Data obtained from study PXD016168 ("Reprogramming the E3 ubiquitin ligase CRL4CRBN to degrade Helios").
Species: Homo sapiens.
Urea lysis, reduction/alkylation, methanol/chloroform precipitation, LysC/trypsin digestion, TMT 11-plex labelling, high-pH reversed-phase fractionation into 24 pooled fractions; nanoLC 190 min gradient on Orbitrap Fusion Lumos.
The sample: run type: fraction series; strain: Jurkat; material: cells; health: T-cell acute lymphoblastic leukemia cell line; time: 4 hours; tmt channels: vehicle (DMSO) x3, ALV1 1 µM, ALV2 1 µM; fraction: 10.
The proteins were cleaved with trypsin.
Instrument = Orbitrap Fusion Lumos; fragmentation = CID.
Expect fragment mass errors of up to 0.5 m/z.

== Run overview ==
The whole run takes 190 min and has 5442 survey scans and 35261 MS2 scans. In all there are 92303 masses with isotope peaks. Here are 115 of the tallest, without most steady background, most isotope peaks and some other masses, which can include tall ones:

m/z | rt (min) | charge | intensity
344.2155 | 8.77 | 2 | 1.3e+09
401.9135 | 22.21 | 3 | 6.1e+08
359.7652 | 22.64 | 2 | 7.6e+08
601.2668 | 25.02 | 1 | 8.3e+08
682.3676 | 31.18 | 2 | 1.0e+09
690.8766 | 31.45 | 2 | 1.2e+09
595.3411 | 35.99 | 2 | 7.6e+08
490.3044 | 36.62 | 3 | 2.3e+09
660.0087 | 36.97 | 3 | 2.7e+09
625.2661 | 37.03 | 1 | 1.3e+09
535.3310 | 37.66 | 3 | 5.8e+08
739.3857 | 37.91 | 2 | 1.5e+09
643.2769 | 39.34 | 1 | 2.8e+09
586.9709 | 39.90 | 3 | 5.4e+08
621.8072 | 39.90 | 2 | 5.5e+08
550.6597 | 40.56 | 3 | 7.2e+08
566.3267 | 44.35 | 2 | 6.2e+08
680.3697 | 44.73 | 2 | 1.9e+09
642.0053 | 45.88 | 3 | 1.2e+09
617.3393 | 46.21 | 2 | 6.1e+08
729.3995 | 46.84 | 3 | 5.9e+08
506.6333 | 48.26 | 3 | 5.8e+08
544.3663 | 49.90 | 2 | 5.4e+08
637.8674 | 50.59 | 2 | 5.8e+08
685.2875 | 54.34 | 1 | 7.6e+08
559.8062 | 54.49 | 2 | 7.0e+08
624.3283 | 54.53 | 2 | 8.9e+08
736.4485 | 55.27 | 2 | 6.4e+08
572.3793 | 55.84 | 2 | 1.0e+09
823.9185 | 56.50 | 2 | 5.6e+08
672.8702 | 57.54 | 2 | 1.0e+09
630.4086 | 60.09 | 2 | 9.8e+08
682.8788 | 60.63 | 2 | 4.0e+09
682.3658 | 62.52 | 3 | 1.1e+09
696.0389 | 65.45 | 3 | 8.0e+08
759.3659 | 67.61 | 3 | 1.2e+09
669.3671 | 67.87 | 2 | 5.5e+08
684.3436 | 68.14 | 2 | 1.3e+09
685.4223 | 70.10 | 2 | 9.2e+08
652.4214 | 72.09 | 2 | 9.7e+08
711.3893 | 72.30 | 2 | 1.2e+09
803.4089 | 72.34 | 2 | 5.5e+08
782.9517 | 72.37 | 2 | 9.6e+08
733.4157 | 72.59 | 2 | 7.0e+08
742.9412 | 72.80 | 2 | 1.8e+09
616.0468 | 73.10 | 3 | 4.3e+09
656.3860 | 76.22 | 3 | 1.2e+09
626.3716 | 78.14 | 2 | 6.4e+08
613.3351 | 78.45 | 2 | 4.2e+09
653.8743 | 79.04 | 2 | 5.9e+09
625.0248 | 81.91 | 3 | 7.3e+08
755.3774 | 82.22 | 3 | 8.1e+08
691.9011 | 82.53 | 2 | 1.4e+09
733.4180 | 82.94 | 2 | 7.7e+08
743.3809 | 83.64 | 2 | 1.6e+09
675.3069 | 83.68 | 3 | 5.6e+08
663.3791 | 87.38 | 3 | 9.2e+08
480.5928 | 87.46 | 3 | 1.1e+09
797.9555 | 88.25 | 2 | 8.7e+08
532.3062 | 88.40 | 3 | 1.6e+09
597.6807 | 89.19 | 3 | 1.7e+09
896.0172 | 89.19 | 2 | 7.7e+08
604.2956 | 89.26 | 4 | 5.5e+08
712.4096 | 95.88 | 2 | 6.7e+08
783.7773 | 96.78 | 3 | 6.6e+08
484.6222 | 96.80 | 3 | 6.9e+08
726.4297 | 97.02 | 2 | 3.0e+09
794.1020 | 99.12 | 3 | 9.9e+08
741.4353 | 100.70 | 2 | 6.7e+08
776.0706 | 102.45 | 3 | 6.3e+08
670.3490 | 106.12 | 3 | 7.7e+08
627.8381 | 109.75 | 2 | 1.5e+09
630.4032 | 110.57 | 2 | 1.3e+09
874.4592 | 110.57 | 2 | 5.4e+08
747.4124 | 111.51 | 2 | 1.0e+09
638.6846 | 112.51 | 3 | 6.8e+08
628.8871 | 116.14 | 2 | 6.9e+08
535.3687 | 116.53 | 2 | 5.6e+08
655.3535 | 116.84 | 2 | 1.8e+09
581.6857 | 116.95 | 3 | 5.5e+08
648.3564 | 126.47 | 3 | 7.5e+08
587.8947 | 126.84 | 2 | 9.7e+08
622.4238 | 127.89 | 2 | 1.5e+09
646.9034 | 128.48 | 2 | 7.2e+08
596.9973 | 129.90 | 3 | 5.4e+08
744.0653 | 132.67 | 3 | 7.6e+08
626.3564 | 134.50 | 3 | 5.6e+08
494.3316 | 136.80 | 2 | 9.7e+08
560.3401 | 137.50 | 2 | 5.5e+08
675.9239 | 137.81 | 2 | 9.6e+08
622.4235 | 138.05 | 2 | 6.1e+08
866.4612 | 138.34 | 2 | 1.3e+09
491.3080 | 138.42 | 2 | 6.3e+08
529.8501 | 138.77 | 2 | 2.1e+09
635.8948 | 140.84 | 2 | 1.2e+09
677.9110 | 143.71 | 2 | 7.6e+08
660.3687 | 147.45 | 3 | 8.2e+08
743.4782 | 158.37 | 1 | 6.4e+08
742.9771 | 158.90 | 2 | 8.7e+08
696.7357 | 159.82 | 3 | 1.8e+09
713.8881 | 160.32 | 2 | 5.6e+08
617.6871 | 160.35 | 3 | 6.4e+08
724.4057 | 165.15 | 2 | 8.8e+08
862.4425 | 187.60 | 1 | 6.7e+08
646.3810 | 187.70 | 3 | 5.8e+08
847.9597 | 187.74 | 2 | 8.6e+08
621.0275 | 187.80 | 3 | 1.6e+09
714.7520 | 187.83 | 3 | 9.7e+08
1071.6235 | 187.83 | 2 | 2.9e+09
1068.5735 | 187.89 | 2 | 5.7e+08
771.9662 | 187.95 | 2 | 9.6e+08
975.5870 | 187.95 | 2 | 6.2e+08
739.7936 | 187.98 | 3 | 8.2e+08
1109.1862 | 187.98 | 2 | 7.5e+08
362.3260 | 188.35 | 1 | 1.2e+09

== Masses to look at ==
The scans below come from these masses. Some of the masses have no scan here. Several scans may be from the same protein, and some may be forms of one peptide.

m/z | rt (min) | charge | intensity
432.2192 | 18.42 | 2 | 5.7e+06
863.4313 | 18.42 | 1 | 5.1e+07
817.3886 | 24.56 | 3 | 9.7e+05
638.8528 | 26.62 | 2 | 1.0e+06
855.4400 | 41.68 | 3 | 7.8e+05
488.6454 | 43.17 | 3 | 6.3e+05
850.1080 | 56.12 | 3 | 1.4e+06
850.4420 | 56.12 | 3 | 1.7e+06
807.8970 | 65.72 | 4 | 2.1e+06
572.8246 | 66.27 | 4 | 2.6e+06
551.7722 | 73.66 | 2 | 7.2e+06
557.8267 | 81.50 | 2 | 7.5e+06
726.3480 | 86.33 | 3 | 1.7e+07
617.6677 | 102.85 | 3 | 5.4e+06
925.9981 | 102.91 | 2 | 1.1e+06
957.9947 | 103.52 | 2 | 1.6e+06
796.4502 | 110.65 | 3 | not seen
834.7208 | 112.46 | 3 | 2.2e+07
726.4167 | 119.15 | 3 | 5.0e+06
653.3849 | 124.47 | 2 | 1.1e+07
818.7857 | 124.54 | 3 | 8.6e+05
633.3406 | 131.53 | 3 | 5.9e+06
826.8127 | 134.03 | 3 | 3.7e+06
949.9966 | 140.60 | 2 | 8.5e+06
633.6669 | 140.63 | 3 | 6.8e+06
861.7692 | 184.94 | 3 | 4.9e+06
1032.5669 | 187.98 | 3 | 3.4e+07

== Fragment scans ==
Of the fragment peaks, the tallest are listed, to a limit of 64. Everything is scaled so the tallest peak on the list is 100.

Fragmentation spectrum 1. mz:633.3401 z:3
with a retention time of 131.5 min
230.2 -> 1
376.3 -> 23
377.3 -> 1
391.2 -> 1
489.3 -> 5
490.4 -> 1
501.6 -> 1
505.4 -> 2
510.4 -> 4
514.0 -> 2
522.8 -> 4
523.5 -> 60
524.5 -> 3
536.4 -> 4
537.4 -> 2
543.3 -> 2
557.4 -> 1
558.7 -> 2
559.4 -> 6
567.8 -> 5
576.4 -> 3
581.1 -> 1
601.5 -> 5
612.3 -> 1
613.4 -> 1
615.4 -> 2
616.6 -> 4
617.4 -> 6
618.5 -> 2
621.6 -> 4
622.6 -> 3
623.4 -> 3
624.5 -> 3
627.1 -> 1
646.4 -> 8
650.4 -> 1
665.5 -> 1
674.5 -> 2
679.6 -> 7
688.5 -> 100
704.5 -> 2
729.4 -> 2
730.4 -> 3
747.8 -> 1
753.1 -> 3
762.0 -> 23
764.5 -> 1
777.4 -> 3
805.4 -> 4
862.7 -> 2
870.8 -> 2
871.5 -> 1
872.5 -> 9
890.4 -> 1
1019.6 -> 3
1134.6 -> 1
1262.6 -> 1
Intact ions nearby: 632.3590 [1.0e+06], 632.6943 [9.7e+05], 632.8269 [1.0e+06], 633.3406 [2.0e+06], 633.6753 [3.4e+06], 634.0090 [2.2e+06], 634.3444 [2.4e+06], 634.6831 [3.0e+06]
Possible peptides:
#1 (+229.16)-NTNSPEFDQLFK(+229.16), 0.99
What each peak is:
688.5	b10^2+
523.5	y2
376.3	y1
762.0	b11^2+
872.5	b6
646.4	b4
679.6	b10-H2O^2+
559.4	b3
567.8	b8^2+
510.4	b7^2+
524.5	y2 isotope
1019.6	b7
753.1	b11-H2O^2+
377.3	y1 isotope
1134.6	b8

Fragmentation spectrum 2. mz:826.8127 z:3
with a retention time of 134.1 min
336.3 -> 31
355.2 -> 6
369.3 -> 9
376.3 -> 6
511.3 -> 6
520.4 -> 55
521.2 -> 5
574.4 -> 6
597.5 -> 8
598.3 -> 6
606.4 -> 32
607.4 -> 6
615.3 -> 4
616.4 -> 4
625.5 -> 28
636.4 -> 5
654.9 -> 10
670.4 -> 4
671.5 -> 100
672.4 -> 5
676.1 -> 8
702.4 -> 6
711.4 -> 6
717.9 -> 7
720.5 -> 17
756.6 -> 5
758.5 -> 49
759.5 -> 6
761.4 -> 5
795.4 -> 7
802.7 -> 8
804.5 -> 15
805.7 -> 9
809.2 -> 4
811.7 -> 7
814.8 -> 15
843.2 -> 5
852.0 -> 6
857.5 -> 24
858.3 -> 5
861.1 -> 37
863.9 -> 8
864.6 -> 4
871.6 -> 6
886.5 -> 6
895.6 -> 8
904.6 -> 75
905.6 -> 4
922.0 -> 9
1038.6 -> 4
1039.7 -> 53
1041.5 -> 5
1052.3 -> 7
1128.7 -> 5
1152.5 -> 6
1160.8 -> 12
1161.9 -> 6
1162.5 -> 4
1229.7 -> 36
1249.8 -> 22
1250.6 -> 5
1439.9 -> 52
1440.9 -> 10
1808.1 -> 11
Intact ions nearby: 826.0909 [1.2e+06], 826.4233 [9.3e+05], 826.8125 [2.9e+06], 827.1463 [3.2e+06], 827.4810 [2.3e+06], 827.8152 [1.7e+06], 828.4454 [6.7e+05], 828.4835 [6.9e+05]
Possible peptides:
#1 (+229.16)-TAPVASTPSSTPIPALSPPTK(+229.16), 0.99
What each peak is:
671.5	y4
904.6	b17^2+
520.4	y8^2+
1039.7	y8
1439.9	b13
758.5	y5
861.1	b16^2+
1229.7	b11
606.4	b11-H2O^2+
336.3	y4^2+
625.5	y10^2+
857.5	b7
1249.8	y10
720.5	b13^2+
804.5	b15^2+
1808.1	b17
1440.9	b13 isotope
654.9	b12-H2O^2+
802.7	y14-H2O^2+
895.6	b17-H2O^2+
676.1	y11^2+
795.4	b15-H2O^2+
1052.3	b20^2+
811.7	y14^2+
574.4	y3
852.0	b16-H2O^2+
871.6	y6
376.3	y1
759.5	y5 isotope
1128.7	b10
756.6	b6
1041.5	b9
672.4	y4 isotope
1250.6	y10 isotope
858.3	b7 isotope
616.4	y10-H2O^2+
615.3	b11^2+

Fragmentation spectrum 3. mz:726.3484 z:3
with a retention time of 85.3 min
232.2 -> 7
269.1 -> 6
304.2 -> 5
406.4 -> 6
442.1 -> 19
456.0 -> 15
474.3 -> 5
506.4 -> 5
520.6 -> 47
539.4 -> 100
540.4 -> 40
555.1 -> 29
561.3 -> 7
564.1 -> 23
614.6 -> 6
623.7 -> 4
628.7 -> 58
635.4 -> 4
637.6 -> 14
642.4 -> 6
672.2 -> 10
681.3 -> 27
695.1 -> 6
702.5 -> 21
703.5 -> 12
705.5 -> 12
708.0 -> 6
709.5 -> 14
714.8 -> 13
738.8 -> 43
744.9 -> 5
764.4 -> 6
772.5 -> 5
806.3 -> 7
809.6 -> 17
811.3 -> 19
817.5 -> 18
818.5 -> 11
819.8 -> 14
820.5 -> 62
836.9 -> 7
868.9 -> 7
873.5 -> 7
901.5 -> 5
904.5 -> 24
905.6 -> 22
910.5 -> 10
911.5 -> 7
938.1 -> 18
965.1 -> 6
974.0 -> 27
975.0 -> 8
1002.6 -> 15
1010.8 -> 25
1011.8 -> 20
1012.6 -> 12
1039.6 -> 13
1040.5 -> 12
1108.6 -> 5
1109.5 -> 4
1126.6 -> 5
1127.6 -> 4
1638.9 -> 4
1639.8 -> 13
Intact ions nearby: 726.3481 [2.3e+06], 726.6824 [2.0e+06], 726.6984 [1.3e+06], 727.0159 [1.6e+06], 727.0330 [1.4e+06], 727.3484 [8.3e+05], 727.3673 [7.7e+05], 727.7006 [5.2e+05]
Possible peptides:
#1 (+229.16)-MSQNGYFEDSSYYK(+229.16), 0.45
What each peak is:
539.4	y2
520.6	b7-H2O^2+
738.8	b11^2+
540.4	y2 isotope
702.5	y3
811.3	b12-H2O^2+ or b12-NH3^2+
456.0	b6^2+
819.8	b12^2+
1039.6	b7-H2O
703.5	y3 isotope
672.2	b4-H2O
910.5	b6
911.5	b6 isotope
642.4	b9-H2O^2+
695.1	b10^2+
772.5	y4-NH3
901.5	b13^2+
1638.9	b12

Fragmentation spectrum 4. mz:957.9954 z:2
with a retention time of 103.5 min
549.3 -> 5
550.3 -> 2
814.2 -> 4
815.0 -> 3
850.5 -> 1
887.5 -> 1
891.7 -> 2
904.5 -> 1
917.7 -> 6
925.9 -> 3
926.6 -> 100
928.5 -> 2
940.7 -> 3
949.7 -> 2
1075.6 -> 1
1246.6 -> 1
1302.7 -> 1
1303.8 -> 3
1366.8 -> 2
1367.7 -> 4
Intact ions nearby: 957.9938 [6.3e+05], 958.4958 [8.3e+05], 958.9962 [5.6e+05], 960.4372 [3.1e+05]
Possible peptides:
#1 (+229.16)-SM(+15.99)FTQALNLDSTSVR, 0.60
What each peak is:
549.3	y5
550.3	y5 isotope
1366.8	b10

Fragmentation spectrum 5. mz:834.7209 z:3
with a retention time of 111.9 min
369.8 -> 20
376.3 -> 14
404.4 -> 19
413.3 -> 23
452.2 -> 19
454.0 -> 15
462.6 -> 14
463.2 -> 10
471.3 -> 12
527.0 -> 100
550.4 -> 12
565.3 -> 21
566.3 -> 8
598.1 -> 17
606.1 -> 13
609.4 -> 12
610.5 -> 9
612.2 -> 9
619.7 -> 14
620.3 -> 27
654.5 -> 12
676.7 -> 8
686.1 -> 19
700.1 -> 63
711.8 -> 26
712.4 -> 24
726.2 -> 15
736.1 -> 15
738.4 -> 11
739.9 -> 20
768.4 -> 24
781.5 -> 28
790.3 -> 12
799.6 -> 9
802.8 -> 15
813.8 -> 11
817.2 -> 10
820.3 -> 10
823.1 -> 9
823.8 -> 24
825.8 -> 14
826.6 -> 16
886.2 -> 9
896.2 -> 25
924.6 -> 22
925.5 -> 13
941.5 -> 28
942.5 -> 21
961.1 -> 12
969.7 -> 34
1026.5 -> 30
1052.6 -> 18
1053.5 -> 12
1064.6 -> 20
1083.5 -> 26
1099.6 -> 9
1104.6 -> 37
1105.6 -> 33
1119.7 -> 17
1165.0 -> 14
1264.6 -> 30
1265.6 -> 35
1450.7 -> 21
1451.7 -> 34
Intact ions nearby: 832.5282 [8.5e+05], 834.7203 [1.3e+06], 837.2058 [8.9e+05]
Possible peptides:
#1 (+229.16)-QNHESVQWC(+57.02)YDNFINYR, 0.99
What each peak is:
527.0	b7^2+
700.1	b9^2+
1104.6	y8
969.7	b13^2+
1264.6	y9
781.5	b10^2+
941.5	y7
896.2	b12^2+
712.4	y5
413.3	b5^2+
924.6	b6
1450.7	y10
942.5	y7 isotope
565.3	y4
369.8	b4^2+
452.2	y3
1052.6	b7
826.6	y6
726.2	y10^2+
925.5	b6 isotope
471.3	y7^2+
609.4	b3
1053.5	b7 isotope
738.4	b4
566.3	y4 isotope

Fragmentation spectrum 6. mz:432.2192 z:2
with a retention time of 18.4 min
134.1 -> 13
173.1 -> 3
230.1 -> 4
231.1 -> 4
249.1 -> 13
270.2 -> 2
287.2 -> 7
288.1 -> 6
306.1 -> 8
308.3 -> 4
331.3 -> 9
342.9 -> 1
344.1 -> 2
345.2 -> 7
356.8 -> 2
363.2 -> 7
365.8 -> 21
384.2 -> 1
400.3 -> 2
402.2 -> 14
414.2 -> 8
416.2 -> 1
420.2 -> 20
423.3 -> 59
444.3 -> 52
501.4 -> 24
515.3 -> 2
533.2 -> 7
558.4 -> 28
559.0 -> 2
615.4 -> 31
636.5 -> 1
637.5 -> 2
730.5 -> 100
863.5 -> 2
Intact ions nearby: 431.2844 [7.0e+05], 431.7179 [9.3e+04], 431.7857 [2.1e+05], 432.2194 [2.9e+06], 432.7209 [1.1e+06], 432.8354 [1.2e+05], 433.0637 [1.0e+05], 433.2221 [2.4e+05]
Possible peptides:
#1 (+229.16)-TIGGGDD, 0.99
What each peak is:
730.5	b6
423.3	prec-H2O^2+
444.3	b2
615.4	b5
558.4	b4
501.4	b3
420.2	y5
402.2	y5-H2O
134.1	y1
249.1	y2
331.3	b1
306.1	y3
363.2	y4
533.2	y6
345.2	y4-H2O
231.1	y2-H2O
515.3	y6-H2O

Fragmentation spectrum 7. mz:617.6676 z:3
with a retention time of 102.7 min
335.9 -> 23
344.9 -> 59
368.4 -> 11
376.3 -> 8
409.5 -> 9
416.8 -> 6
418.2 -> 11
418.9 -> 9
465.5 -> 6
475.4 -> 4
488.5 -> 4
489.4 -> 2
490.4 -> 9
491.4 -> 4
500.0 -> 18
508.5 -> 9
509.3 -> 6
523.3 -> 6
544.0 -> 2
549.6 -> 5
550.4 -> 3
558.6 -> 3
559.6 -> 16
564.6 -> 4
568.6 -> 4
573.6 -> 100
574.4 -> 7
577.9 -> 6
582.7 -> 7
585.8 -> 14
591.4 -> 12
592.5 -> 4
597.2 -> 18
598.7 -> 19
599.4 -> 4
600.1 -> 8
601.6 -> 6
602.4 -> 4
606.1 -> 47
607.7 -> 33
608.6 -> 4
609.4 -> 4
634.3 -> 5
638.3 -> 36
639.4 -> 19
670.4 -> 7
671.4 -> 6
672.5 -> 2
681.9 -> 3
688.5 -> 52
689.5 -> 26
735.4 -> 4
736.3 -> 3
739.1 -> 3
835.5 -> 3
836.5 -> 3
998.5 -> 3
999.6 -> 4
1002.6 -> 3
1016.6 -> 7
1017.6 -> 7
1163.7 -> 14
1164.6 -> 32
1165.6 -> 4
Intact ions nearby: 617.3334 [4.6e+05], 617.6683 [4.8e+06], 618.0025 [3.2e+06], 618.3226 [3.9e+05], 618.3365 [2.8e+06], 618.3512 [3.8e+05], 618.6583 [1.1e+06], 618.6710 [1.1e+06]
Possible peptides:
#1 (+229.16)-NMYPPPSFPTNK(+229.16), 0.99
What each peak is:
573.6	b8-H2O^2+
344.9	y4^2+
688.5	y4
638.3	b3
607.7	y9^2+
689.5	y4 isotope
639.4	b3 isotope
500.0	b7-H2O^2+
1163.7	b8
591.4	y3
418.2	y5^2+
368.4	b4^2+
490.4	y2
376.3	y1
574.4	y3-NH3
670.4	y4-H2O
1016.6	b7
592.5	y3 isotope
475.4	b2
735.4	b4
998.5	b7-H2O
835.5	y5

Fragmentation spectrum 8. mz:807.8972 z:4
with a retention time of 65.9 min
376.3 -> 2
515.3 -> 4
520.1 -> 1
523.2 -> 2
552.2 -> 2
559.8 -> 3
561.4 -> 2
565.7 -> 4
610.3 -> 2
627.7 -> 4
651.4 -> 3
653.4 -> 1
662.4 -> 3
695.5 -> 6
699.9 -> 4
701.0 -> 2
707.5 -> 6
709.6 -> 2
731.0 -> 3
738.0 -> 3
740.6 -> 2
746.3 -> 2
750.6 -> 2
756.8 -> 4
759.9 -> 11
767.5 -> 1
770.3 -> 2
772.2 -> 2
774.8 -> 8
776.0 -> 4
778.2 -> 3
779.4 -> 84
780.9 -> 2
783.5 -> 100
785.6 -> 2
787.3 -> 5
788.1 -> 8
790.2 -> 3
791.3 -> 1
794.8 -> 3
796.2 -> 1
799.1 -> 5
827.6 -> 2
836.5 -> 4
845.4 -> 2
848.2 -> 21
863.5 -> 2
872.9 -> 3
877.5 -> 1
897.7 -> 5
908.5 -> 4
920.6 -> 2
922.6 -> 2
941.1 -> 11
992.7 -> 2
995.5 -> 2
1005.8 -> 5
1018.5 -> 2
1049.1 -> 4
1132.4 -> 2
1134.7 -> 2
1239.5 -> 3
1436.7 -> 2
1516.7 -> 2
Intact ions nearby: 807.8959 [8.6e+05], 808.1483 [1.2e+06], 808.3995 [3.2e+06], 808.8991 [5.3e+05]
Possible peptides:
#1 (+229.16)-SES(+79.97)FSNGNSESVHPALQRPAEPQVPVR, 0.40
#2 (+229.16)-S(+79.97)ESFSNGNSESVHPALQRPAEPQVPVR, 0.40
#3 (+229.16)-SESFS(+79.97)NGNSESVHPALQRPAEPQVPVR, 0.15
What each peak is (best match):
783.5	prec-H3PO4^4+
779.4	y14^2+
848.2	y15^2+
941.1	y17^2+
787.3	b13-H3PO4^2+
1005.8	y18^2+
897.7	y16^2+
699.9	y19^3+
1049.1	y19^2+
515.3	b3-H3PO4
756.8	y21^3+
872.9	y24^3+
662.4	b4-H3PO4
731.0	y13^2+
1018.5	b7
1516.7	b12-H2O
1436.7	b12-H3PO4

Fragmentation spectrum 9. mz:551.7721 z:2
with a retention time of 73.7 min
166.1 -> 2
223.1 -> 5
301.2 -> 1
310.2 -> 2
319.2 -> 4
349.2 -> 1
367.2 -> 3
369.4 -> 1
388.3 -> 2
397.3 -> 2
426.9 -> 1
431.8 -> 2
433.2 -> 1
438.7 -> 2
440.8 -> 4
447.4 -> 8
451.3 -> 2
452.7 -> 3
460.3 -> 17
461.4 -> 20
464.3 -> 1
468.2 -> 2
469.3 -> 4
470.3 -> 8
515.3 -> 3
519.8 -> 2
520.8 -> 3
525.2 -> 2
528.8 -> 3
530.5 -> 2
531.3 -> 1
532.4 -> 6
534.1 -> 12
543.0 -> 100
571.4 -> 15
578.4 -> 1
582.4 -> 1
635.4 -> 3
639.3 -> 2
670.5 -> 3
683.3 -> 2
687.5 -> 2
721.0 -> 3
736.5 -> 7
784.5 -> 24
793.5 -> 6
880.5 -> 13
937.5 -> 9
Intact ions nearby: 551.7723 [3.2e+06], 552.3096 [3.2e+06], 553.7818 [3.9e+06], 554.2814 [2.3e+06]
Possible peptides:
#1 (+229.16)-SFGGGTGSGF, 0.99
What each peak is:
543.0	prec-H2O^2+
880.5	b8
937.5	b9
736.5	b6
793.5	b7
223.1	y2
367.2	y4
635.4	b5
310.2	y3
468.2	y5
166.1	y1

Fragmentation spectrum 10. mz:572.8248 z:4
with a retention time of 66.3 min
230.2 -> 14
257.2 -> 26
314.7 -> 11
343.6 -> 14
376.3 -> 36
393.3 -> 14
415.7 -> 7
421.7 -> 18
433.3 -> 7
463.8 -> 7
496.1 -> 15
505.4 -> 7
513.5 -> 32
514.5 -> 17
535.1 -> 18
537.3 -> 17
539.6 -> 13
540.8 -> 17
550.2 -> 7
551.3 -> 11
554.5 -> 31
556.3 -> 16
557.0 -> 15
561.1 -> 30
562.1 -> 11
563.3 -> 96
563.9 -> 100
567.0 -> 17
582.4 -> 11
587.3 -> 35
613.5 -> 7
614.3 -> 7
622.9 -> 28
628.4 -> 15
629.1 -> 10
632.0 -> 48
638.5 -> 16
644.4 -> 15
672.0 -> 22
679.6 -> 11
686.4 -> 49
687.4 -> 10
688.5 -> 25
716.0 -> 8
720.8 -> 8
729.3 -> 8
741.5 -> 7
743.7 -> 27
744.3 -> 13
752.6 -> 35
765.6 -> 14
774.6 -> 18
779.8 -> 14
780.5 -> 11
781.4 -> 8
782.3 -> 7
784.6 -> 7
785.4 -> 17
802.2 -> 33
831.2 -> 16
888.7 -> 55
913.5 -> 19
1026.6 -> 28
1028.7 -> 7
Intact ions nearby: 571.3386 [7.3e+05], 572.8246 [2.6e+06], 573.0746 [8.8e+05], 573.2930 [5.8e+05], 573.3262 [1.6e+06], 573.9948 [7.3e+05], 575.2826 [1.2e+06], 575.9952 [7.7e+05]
Possible peptides:
#1 (+229.16)-DNQVVQLHPSTVLDHK(+229.16), 0.99
What each peak is:
563.3	y8^2+
888.7	b14^2+
686.4	b4
632.0	y9^2+
376.3	y1
587.3	b3
752.6	y11^2+
802.2	y12^2+
513.5	y2
1026.6	b7
257.2	y2^2+
688.5	y10^2+
913.5	b6
774.6	b12^2+
785.4	b5
831.2	b13^2+
628.4	y3
765.6	b12-H2O^2+
679.6	y10-H2O^2+
582.4	b8^2+
687.4	b4 isotope
716.0	b11-H2O^2+
1028.7	y7
741.5	y4

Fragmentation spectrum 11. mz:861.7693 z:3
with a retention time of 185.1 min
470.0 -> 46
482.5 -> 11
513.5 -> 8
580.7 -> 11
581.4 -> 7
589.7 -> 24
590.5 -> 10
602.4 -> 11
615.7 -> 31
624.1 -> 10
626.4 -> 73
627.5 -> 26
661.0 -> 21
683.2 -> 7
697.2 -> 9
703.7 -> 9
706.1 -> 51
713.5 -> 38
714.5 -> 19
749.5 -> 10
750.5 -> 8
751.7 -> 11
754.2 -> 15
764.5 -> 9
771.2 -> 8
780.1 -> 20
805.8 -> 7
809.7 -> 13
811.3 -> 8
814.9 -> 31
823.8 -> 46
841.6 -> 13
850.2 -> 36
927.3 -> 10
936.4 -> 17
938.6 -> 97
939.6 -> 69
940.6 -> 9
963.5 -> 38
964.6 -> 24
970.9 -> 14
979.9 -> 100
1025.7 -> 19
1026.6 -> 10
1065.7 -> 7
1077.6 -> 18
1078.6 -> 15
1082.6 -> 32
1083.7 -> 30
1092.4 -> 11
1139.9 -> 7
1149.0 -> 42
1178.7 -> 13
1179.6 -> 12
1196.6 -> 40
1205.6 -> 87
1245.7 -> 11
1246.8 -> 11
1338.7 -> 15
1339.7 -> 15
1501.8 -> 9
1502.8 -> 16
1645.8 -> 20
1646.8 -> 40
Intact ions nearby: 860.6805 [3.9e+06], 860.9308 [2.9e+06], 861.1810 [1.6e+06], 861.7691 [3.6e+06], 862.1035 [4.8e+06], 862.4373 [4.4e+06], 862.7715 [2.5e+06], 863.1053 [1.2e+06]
Possible peptides:
#1 (+229.16)-MAGIFDVNTC(+57.02)YGSPQSPQLIR, 0.99
What each peak is:
979.9	b16^2+
938.6	y8
1205.6	b20^2+
626.4	y5
939.6	y8 isotope
823.8	b13^2+
470.0	y8^2+
1149.0	b19^2+
713.5	y6
963.5	b7
1082.6	y10
627.5	y5 isotope
964.6	b7 isotope
661.0	b10-H2O^2+
780.1	b12^2+
1645.8	b13
1025.7	y9
714.5	y6 isotope
1077.6	b8
936.4	b15^2+
1078.6	b8 isotope
1338.7	b10
1339.7	b10 isotope
754.2	y13^2+
1178.7	b9
841.6	y7
1179.6	b9 isotope
751.7	b11^2+
1092.4	b18^2+
1245.7	y11
482.5	b7^2+
602.4	b4
1026.6	y9 isotope
749.5	b5
1501.8	b11
703.7	y12^2+
811.3	y14^2+
513.5	y9^2+
1065.7	y10-NH3
1139.9	b19-H2O^2+

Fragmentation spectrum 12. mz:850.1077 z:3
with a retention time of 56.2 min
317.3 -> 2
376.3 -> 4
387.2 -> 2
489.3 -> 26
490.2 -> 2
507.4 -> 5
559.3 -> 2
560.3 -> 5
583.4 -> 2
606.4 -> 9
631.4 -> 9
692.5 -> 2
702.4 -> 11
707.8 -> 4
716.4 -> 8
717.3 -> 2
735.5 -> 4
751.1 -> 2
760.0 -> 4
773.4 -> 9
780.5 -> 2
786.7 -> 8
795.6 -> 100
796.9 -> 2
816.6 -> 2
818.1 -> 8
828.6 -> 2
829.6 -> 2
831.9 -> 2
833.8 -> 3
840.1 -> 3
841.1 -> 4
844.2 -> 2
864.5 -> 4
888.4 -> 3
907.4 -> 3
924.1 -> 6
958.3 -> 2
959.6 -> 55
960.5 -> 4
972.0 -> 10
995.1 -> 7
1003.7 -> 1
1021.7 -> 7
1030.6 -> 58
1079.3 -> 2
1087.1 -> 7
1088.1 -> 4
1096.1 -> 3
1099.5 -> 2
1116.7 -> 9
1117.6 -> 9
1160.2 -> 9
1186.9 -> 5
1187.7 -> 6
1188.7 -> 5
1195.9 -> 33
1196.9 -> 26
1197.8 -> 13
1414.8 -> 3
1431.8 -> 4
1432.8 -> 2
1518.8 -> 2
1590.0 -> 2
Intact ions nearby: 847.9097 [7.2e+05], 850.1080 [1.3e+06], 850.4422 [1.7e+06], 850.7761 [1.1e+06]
Possible peptides:
#1 (+229.16)-SGDAAAAADASPSLNREEVMK(+229.16), 0.99
What each peak is:
795.6	y12^2+
1030.6	y18^2+ or b10
959.6	b9 or y16^2+
489.3	b3
702.4	b6
972.0	b18^2+
773.4	b7
1117.6	b11
606.4	y3
1116.7	y20^2+ or y7-H2O
631.4	b5
786.7	y12-H2O^2+
716.4	y10^2+
1087.1	b20^2+
995.1	y17^2+
924.1	y15^2+
507.4	y2
560.3	b4
1431.8	y10
735.5	y4
376.3	y1
760.0	y11^2+
864.5	y5
888.4	y14^2+
907.4	b17^2+
1432.8	y10 isotope
1099.5	b11-H2O
751.1	y11-H2O^2+
1590.0	y12
317.3	b1
1518.8	y11
490.2	b3 isotope

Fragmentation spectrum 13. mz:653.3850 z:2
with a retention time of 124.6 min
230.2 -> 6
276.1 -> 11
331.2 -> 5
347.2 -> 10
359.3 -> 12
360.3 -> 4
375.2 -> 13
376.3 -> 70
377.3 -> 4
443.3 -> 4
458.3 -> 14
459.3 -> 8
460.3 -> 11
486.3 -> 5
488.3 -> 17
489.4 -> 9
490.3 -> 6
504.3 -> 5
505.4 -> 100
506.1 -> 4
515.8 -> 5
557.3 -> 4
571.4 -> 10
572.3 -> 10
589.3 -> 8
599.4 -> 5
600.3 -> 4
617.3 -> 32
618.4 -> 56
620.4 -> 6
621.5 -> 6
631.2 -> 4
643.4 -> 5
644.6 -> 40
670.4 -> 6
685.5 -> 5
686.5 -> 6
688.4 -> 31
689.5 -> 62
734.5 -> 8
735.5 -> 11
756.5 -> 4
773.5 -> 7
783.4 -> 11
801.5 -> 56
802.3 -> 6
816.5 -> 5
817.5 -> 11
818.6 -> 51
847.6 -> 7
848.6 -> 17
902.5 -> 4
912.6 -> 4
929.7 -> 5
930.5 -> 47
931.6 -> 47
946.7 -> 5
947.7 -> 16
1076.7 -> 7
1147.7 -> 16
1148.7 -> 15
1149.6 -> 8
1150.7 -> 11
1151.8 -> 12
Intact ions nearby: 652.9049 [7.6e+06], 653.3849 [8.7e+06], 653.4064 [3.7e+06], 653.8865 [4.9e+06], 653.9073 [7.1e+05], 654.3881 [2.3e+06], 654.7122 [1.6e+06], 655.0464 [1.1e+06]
Possible peptides:
#1 FGAVLEALEK(+229.16), 0.99
What each peak is:
505.4	y2
376.3	y1
689.5	y4
801.5	b8
618.4	y3
818.6	y5
931.6	y6
930.5	b9
644.6	prec-H2O^2+
617.3	b6
688.4	b7
488.3	b5
375.2	b4
359.3	y1-NH3
783.4	b8-H2O
276.1	b3
460.3	a5
347.2	a4
589.3	a6
773.5	a8
670.4	b7-H2O
599.4	b6-H2O
515.8	y7^2+
377.3	y1 isotope
912.6	b9-H2O
360.3	y1-NH3 isotope
902.5	a9

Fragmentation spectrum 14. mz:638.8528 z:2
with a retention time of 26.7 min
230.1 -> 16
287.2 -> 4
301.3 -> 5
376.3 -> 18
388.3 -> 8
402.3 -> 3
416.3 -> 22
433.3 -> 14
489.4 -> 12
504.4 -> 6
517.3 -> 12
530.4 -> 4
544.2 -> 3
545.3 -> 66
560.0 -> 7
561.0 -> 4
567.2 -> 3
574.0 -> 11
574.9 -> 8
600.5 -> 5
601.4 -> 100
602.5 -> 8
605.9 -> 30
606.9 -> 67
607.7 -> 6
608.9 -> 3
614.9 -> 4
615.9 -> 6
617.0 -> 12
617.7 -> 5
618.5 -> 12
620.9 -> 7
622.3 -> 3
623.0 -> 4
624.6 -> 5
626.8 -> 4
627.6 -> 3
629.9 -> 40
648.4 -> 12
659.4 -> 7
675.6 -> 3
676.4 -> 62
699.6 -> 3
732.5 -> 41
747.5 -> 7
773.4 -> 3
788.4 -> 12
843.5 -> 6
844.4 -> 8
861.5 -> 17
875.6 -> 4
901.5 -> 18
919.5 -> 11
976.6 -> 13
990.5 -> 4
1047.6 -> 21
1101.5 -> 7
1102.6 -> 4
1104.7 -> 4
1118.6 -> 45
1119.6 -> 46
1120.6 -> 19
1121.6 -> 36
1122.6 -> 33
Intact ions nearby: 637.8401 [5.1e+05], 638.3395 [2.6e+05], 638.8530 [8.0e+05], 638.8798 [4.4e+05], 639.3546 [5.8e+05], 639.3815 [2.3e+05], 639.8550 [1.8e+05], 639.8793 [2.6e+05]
Possible peptides:
#1 (+229.16)-GEEMPAGK(+229.16), 0.99
What each peak is:
601.4	y4
545.3	b3
676.4	b4
732.5	y5
629.9	prec-H2O^2+
416.3	b2
901.5	b7
376.3	y1
861.5	y6
433.3	y2
648.4	a4
517.3	a3
844.4	b6
602.5	y4 isotope
388.3	a2
843.5	y6-H2O
504.4	y3
301.3	y4^2+
990.5	y7
287.2	b1
773.4	b5

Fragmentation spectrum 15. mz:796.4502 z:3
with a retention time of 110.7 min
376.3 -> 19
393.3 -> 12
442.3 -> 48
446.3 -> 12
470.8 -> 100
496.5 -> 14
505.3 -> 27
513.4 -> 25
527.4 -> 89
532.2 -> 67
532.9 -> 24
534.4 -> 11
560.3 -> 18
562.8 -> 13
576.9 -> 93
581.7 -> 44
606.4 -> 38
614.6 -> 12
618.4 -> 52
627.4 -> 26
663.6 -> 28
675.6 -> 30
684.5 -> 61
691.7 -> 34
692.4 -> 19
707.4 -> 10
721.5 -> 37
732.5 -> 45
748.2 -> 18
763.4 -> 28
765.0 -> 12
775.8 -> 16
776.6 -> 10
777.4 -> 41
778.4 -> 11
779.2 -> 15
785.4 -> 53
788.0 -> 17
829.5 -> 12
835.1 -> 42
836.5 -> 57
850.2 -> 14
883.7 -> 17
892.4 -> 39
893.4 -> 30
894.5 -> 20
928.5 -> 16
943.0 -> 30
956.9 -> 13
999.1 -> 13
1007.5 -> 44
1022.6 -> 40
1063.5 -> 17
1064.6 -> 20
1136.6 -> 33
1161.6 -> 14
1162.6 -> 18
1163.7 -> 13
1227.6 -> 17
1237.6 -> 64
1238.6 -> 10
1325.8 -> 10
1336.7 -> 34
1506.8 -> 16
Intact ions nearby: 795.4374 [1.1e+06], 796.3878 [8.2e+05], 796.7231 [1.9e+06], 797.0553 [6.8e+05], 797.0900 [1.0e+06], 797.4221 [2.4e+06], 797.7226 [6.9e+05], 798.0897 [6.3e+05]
Possible peptides: no peptide assigned

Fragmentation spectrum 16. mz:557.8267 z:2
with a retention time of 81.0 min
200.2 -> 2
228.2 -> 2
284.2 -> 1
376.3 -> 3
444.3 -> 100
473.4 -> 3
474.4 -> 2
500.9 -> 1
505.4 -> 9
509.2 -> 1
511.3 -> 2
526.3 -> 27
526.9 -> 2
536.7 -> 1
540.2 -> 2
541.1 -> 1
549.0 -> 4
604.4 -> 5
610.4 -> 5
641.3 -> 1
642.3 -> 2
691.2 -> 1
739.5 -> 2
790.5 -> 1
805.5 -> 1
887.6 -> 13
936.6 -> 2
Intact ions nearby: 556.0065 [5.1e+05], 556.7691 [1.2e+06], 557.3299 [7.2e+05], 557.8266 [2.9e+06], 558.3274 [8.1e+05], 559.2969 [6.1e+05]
Possible peptides:
#1 NLPWVEK(+229.16), 0.99
What each peak is:
444.3	y5^2+
887.6	y5
505.4	y2
610.4	b5
604.4	y3
549.0	prec-H2O^2+
376.3	y1
200.2	a2
511.3	b4
739.5	b6
228.2	b2

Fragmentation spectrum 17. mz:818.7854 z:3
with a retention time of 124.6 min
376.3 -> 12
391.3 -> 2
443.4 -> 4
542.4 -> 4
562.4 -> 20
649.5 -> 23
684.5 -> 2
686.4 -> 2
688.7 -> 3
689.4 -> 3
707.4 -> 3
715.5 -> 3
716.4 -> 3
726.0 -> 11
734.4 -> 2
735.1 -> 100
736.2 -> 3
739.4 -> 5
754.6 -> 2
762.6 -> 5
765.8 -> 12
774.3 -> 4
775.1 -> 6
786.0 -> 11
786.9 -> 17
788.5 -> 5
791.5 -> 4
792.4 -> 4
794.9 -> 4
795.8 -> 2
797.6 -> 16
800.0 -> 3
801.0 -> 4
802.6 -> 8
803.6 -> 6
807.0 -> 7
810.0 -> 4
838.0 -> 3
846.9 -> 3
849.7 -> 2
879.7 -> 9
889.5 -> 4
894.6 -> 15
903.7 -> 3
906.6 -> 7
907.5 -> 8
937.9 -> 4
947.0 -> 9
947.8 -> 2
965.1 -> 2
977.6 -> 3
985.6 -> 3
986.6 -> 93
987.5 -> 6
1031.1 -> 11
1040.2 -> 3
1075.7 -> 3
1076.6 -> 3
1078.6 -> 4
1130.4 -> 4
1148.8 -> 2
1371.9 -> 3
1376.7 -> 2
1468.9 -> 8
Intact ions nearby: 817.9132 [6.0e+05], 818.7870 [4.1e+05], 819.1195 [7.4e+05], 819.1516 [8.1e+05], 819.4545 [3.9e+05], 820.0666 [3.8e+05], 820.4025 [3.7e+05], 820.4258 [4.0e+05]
Possible peptides:
#1 (+229.16)-VNPGSSSQPPPVTAGSLSWK(+229.16), 0.99
What each peak is:
735.1	y12^2+
986.6	b8
649.5	y3
562.4	y2
894.6	b17-H2O^2+
765.8	b14-H2O^2+
376.3	y1
726.0	y12-H2O^2+
1031.1	b19-H2O^2+
947.0	b18^2+
1468.9	y12
906.6	y6
775.1	b14^2+
987.5	b8 isotope
762.6	y4
739.4	b13^2+
889.5	y6-NH3
1078.6	y8
443.4	b2
977.6	y7
838.0	b16-H2O^2+
903.7	b17^2+
1371.9	y11
1040.2	b19^2+
684.5	b5
849.7	y5
1376.7	b12
686.4	y11^2+

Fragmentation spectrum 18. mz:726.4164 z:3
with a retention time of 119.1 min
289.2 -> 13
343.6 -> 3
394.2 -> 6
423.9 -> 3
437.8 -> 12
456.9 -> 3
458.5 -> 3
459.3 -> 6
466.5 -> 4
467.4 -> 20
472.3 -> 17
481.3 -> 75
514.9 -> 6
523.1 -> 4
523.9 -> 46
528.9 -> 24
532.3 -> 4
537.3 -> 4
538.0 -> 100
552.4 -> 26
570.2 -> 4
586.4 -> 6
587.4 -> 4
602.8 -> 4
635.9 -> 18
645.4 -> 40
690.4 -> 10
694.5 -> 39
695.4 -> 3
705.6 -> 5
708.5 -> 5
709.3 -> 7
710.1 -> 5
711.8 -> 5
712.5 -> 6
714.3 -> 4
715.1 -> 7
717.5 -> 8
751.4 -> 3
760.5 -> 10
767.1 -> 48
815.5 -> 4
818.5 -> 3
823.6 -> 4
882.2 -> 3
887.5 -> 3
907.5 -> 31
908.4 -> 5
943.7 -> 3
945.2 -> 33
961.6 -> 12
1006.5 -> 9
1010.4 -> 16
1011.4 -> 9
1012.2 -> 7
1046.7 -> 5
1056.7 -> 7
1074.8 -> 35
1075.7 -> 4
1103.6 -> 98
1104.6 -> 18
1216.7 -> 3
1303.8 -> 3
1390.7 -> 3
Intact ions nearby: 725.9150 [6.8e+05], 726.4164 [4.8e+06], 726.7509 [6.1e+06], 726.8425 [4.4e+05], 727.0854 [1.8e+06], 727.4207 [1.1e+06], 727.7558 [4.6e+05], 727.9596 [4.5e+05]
Possible peptides:
#1 (+229.16)-K(+229.16)VTSSIPVFDLQDGGR, 0.99
What each peak is:
538.0	b6^2+
1103.6	y10
481.3	b5^2+
767.1	b10^2+
645.4	y6
1074.8	b6
945.2	b13^2+
907.5	y8
552.4	y10^2+
528.9	b6-H2O^2+
635.9	b8^2+
1104.6	y10 isotope
472.3	b5-H2O^2+
289.2	y3
437.8	b4^2+
961.6	b5
760.5	y7
1006.5	y9
1056.7	b6-H2O
586.4	b7^2+
908.4	y8 isotope
1046.7	a6
823.6	b11^2+
532.3	y5
1075.7	b6 isotope
887.5	b12^2+
943.7	b5-H2O
1390.7	y13
1303.8	y12
1216.7	y11

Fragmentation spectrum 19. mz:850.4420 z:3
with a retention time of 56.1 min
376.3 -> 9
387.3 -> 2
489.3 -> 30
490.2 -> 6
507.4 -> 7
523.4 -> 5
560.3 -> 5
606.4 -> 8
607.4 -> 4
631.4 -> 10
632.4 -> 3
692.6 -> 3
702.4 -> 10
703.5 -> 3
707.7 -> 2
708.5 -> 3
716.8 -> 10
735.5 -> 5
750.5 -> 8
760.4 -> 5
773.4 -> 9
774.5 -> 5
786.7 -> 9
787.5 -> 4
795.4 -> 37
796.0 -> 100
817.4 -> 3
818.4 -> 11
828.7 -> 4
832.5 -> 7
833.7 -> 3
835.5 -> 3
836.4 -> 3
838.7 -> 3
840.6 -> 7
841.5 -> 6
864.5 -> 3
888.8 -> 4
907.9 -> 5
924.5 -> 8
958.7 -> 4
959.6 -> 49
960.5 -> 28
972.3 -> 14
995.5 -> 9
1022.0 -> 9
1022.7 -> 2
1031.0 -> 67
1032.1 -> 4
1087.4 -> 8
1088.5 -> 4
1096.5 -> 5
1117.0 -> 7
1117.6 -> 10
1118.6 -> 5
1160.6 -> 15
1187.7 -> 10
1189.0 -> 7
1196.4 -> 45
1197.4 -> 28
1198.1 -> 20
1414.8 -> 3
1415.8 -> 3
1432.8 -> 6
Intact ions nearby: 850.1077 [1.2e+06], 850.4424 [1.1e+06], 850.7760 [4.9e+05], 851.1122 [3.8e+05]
Compared with scan 12, this peptide measures about 1.00 Da heavier. Shared peaks include that scan's y3, y4, y5, y10^2+, y11^2+, y12^2+, y15^2+ and y17^2+.
Possible peptides:
#1 (+229.16)-SGDAAAAADASPSLN(+0.98)REEVMK(+229.16), 0.90
What each peak is:
796.0	y12^2+
1031.0	y18^2+
959.6	b9
489.3	b3
960.5	b9 isotope
972.3	b18^2+
716.8	y10^2+
631.4	b5
702.4	b6
773.4	b7
1022.0	b19^2+
376.3	y1
995.5	y17^2+
606.4	y3
924.5	y15^2+
507.4	y2
490.2	b3 isotope
1432.8	y10
735.5	y4
774.5	b7 isotope
907.9	b17^2+
560.3	b4
760.4	y11^2+
607.4	y3 isotope
703.5	b6 isotope
1415.8	y10-NH3
1414.8	b14
864.5	y5
632.4	b5 isotope

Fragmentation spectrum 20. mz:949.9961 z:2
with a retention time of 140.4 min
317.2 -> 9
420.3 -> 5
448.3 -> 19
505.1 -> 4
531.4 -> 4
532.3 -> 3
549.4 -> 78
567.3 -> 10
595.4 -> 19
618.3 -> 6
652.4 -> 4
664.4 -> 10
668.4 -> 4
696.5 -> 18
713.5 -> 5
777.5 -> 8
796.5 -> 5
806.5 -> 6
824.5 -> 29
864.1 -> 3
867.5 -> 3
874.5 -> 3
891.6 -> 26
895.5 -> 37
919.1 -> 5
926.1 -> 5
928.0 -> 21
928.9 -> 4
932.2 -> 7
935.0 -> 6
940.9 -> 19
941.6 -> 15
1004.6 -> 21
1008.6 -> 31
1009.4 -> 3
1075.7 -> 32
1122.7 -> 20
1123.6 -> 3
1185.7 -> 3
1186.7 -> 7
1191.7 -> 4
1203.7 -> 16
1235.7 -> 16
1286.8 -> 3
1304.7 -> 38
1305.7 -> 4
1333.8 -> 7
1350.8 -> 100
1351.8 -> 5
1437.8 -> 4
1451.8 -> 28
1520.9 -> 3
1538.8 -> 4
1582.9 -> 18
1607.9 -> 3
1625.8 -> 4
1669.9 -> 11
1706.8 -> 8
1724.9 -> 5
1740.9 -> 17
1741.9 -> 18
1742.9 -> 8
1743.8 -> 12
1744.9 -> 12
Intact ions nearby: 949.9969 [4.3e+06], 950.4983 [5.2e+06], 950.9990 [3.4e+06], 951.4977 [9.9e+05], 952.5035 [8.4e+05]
Possible peptides:
#1 (+229.16)-SMFTQALNLDSTSVR, 0.99
What each peak is:
1350.8	b10
549.4	y5
1304.7	y12
895.5	b6
1075.7	y10
1008.6	b7
824.5	b5
1451.8	y13
891.6	y8
1004.6	y9
1122.7	b8
595.4	b3
448.3	b2
940.9	prec-H2O^2+
1582.9	y14
696.5	b4
1235.7	b9
1203.7	y11
664.4	y6
567.3	a3
317.2	b1
777.5	y7
1706.8	b14-H2O
1333.8	b10-NH3
1186.7	y11-NH3
806.5	b5-H2O
1724.9	b14
796.5	a5
1351.8	b10 isotope
420.3	a2
1625.8	b13
1538.8	b12
531.4	y5-H2O
1305.7	y12 isotope
1437.8	b11
668.4	a4
874.5	y8-NH3
1286.8	y12-H2O
1123.6	b8 isotope
867.5	a6
1607.9	b13-H2O
1009.4	b7 isotope
1520.9	b12-H2O
1185.7	y11-H2O

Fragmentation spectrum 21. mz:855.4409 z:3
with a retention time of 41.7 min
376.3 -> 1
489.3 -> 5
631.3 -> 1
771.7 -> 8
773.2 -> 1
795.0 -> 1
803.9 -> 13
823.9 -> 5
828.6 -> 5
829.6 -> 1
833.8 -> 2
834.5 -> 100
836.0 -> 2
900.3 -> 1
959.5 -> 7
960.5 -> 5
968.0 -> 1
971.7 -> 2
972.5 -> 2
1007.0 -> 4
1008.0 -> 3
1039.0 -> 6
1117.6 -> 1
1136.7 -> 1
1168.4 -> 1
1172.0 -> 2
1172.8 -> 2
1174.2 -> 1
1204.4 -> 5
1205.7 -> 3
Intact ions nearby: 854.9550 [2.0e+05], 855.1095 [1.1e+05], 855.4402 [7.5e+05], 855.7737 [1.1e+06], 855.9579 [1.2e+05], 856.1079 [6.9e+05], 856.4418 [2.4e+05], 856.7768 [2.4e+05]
Against scan 12, the neutral mass is about 16.00 Da heavier. The peaks in common include that scan's b3 and b11. Moved by the same mass, divided by the ion's charge: scan 12's y12^2+ to 803.9.
Possible peptides:
#1 (+229.16)-SGDAAAAADASPSLNREEVM(+15.99)K(+229.16), 0.90
What each peak is:
803.9	y12^2+
959.5	b9
1039.0	y18^2+
960.5	b9 isotope
489.3	b3
833.8	b16-H2O^2+
1117.6	b11

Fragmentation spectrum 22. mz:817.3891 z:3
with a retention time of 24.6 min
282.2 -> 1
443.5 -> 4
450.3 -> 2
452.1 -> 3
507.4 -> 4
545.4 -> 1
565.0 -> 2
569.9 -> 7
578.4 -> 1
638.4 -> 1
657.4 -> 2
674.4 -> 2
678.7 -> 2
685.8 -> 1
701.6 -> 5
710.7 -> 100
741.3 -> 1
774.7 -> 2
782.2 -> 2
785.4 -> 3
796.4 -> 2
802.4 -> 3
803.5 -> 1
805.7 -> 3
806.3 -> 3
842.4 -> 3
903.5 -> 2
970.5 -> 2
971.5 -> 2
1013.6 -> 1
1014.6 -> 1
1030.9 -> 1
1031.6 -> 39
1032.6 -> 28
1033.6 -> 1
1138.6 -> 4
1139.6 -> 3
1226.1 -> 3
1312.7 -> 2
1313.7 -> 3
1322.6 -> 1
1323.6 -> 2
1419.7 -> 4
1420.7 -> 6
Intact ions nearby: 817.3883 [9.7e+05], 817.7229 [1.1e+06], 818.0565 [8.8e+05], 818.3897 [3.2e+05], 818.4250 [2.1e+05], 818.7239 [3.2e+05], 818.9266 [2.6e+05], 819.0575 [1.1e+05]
Possible peptides:
#1 (+229.16)-VSEEQTQPPSPAGAGM(+15.99)STAM(+15.99)GR, 0.99
What each peak is:
710.7	y15^2+
1031.6	b7
1032.6	b7 isotope
569.9	y12^2+
701.6	y15-H2O^2+
1419.7	y15
1138.6	y12
1139.6	y12 isotope
802.4	b5
842.4	y8
970.5	y10
774.7	y16^2+
903.5	b6
674.4	b4
1312.7	b10
545.4	b3
1322.6	y14
803.5	b5 isotope

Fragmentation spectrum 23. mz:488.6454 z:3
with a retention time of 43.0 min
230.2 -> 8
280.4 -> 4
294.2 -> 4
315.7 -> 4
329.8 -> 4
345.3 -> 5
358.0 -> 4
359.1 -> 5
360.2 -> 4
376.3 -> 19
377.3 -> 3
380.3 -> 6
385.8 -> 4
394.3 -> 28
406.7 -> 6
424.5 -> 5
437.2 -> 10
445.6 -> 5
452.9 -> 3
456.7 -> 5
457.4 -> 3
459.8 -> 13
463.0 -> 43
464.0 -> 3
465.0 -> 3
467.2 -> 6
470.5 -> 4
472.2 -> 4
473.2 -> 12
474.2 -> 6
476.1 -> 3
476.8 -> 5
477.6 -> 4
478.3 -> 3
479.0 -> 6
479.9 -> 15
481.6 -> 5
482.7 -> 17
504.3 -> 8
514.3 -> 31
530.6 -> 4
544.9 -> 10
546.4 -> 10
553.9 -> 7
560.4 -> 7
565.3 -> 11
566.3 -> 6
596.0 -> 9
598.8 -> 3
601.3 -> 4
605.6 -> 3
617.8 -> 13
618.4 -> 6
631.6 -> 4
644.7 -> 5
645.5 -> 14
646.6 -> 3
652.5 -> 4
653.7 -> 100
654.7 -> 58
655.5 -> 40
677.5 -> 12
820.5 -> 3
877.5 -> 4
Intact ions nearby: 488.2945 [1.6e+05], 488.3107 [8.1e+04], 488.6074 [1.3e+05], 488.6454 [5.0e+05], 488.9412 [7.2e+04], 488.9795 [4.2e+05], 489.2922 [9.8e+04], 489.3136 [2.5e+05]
Possible peptides:
#1 (+229.16)-K(+229.16)AEMGLK(+229.16), 0.95
What each peak is:
394.3	b3^2+
376.3	y1
482.7	prec-H2O^3+
459.8	b4^2+
677.5	y4
544.9	b6^2+
546.4	y3
877.5	y6
377.3	y1 isotope

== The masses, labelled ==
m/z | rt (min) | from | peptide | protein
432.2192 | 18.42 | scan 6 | (+229.16)-TIGGGDD | TUBA1A (or a close relative)
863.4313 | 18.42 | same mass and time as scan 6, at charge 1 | (+229.16)-TIGGGDD | TUBA1A (or a close relative)
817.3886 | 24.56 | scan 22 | (+229.16)-VSEEQTQPPSPAGAGM(+15.99)STAM(+15.99)GR | IFI16
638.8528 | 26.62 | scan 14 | (+229.16)-GEEMPAGK(+229.16) | REXO4
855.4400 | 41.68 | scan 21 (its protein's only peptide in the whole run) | (+229.16)-SGDAAAAADASPSLNREEVM(+15.99)K(+229.16) | EDRF1 (rests on one peptide)
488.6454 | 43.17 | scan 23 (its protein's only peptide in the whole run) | (+229.16)-K(+229.16)AEMGLK(+229.16) | ZNF609 (rests on one peptide)
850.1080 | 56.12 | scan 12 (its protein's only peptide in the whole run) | (+229.16)-SGDAAAAADASPSLNREEVMK(+229.16) | EDRF1 (rests on one peptide)
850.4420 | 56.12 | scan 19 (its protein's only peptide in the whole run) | (+229.16)-SGDAAAAADASPSLN(+0.98)REEVMK(+229.16) | EDRF1 (rests on one peptide)
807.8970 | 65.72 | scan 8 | (+229.16)-SES(+79.97)FSNGNSESVHPALQRPAEPQVPVR (site uncertain) | MAP4K4
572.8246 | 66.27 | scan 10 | (+229.16)-DNQVVQLHPSTVLDHK(+229.16) | DHX15
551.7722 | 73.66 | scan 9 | (+229.16)-SFGGGTGSGF | TUBA1A (or a close relative)
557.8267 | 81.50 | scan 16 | NLPWVEK(+229.16) | RFC5
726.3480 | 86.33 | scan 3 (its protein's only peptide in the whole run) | (+229.16)-MSQNGYFEDSSYYK(+229.16) (only a guess) | SLC4A11, if the peptide is right (rests on one peptide)
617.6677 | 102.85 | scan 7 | (+229.16)-NMYPPPSFPTNK(+229.16) | POGZ
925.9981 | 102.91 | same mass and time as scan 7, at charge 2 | (+229.16)-NMYPPPSFPTNK(+229.16) | POGZ
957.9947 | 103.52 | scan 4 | (+229.16)-SM(+15.99)FTQALNLDSTSVR (uncertain) | URB1, if the peptide is right
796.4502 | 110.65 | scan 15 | unknown | -
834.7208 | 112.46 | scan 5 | (+229.16)-QNHESVQWC(+57.02)YDNFINYR | DHX15
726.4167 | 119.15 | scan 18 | (+229.16)-K(+229.16)VTSSIPVFDLQDGGR | POGZ
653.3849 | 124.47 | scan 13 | FGAVLEALEK(+229.16) | CC2D1B
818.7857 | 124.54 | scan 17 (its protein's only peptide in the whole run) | (+229.16)-VNPGSSSQPPPVTAGSLSWK(+229.16) | LMO4 (rests on one peptide)
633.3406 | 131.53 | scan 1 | (+229.16)-NTNSPEFDQLFK(+229.16) | CC2D1B
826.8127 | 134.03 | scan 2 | (+229.16)-TAPVASTPSSTPIPALSPPTK(+229.16) | POGZ
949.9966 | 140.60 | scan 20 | (+229.16)-SMFTQALNLDSTSVR | URB1
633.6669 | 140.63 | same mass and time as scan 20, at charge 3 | (+229.16)-SMFTQALNLDSTSVR | URB1
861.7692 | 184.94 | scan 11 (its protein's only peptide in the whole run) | (+229.16)-MAGIFDVNTC(+57.02)YGSPQSPQLIR | NDC1 (rests on one peptide)
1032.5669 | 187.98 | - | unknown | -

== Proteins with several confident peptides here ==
- Scans 1 and 13: 2 peptides of Coiled-coil and C2 domain-containing protein 1B (CC2D1B, Q5T0F9). These scans cover residues 316-325 and 748-759 of its 858 residues.
- Scans 2, 7 and 18: 3 peptides of Pogo transposable element with ZNF domain (POGZ, Q7Z3K3). These scans cover residues 359-374, 429-449 and 872-883 of its 1410 residues.
- Scans 5 and 10: 2 peptides of ATP-dependent RNA helicase DHX15 (DHX15, O43143). These scans cover residues 636-652 and 715-730 of its 795 residues.
- Scans 6 and 9: 2 peptides of Tubulin alpha-1A chain (TUBA1A, Q71U36). These scans cover residues 41-47 and 140-149 of its 451 residues. Each could also come from a close relative.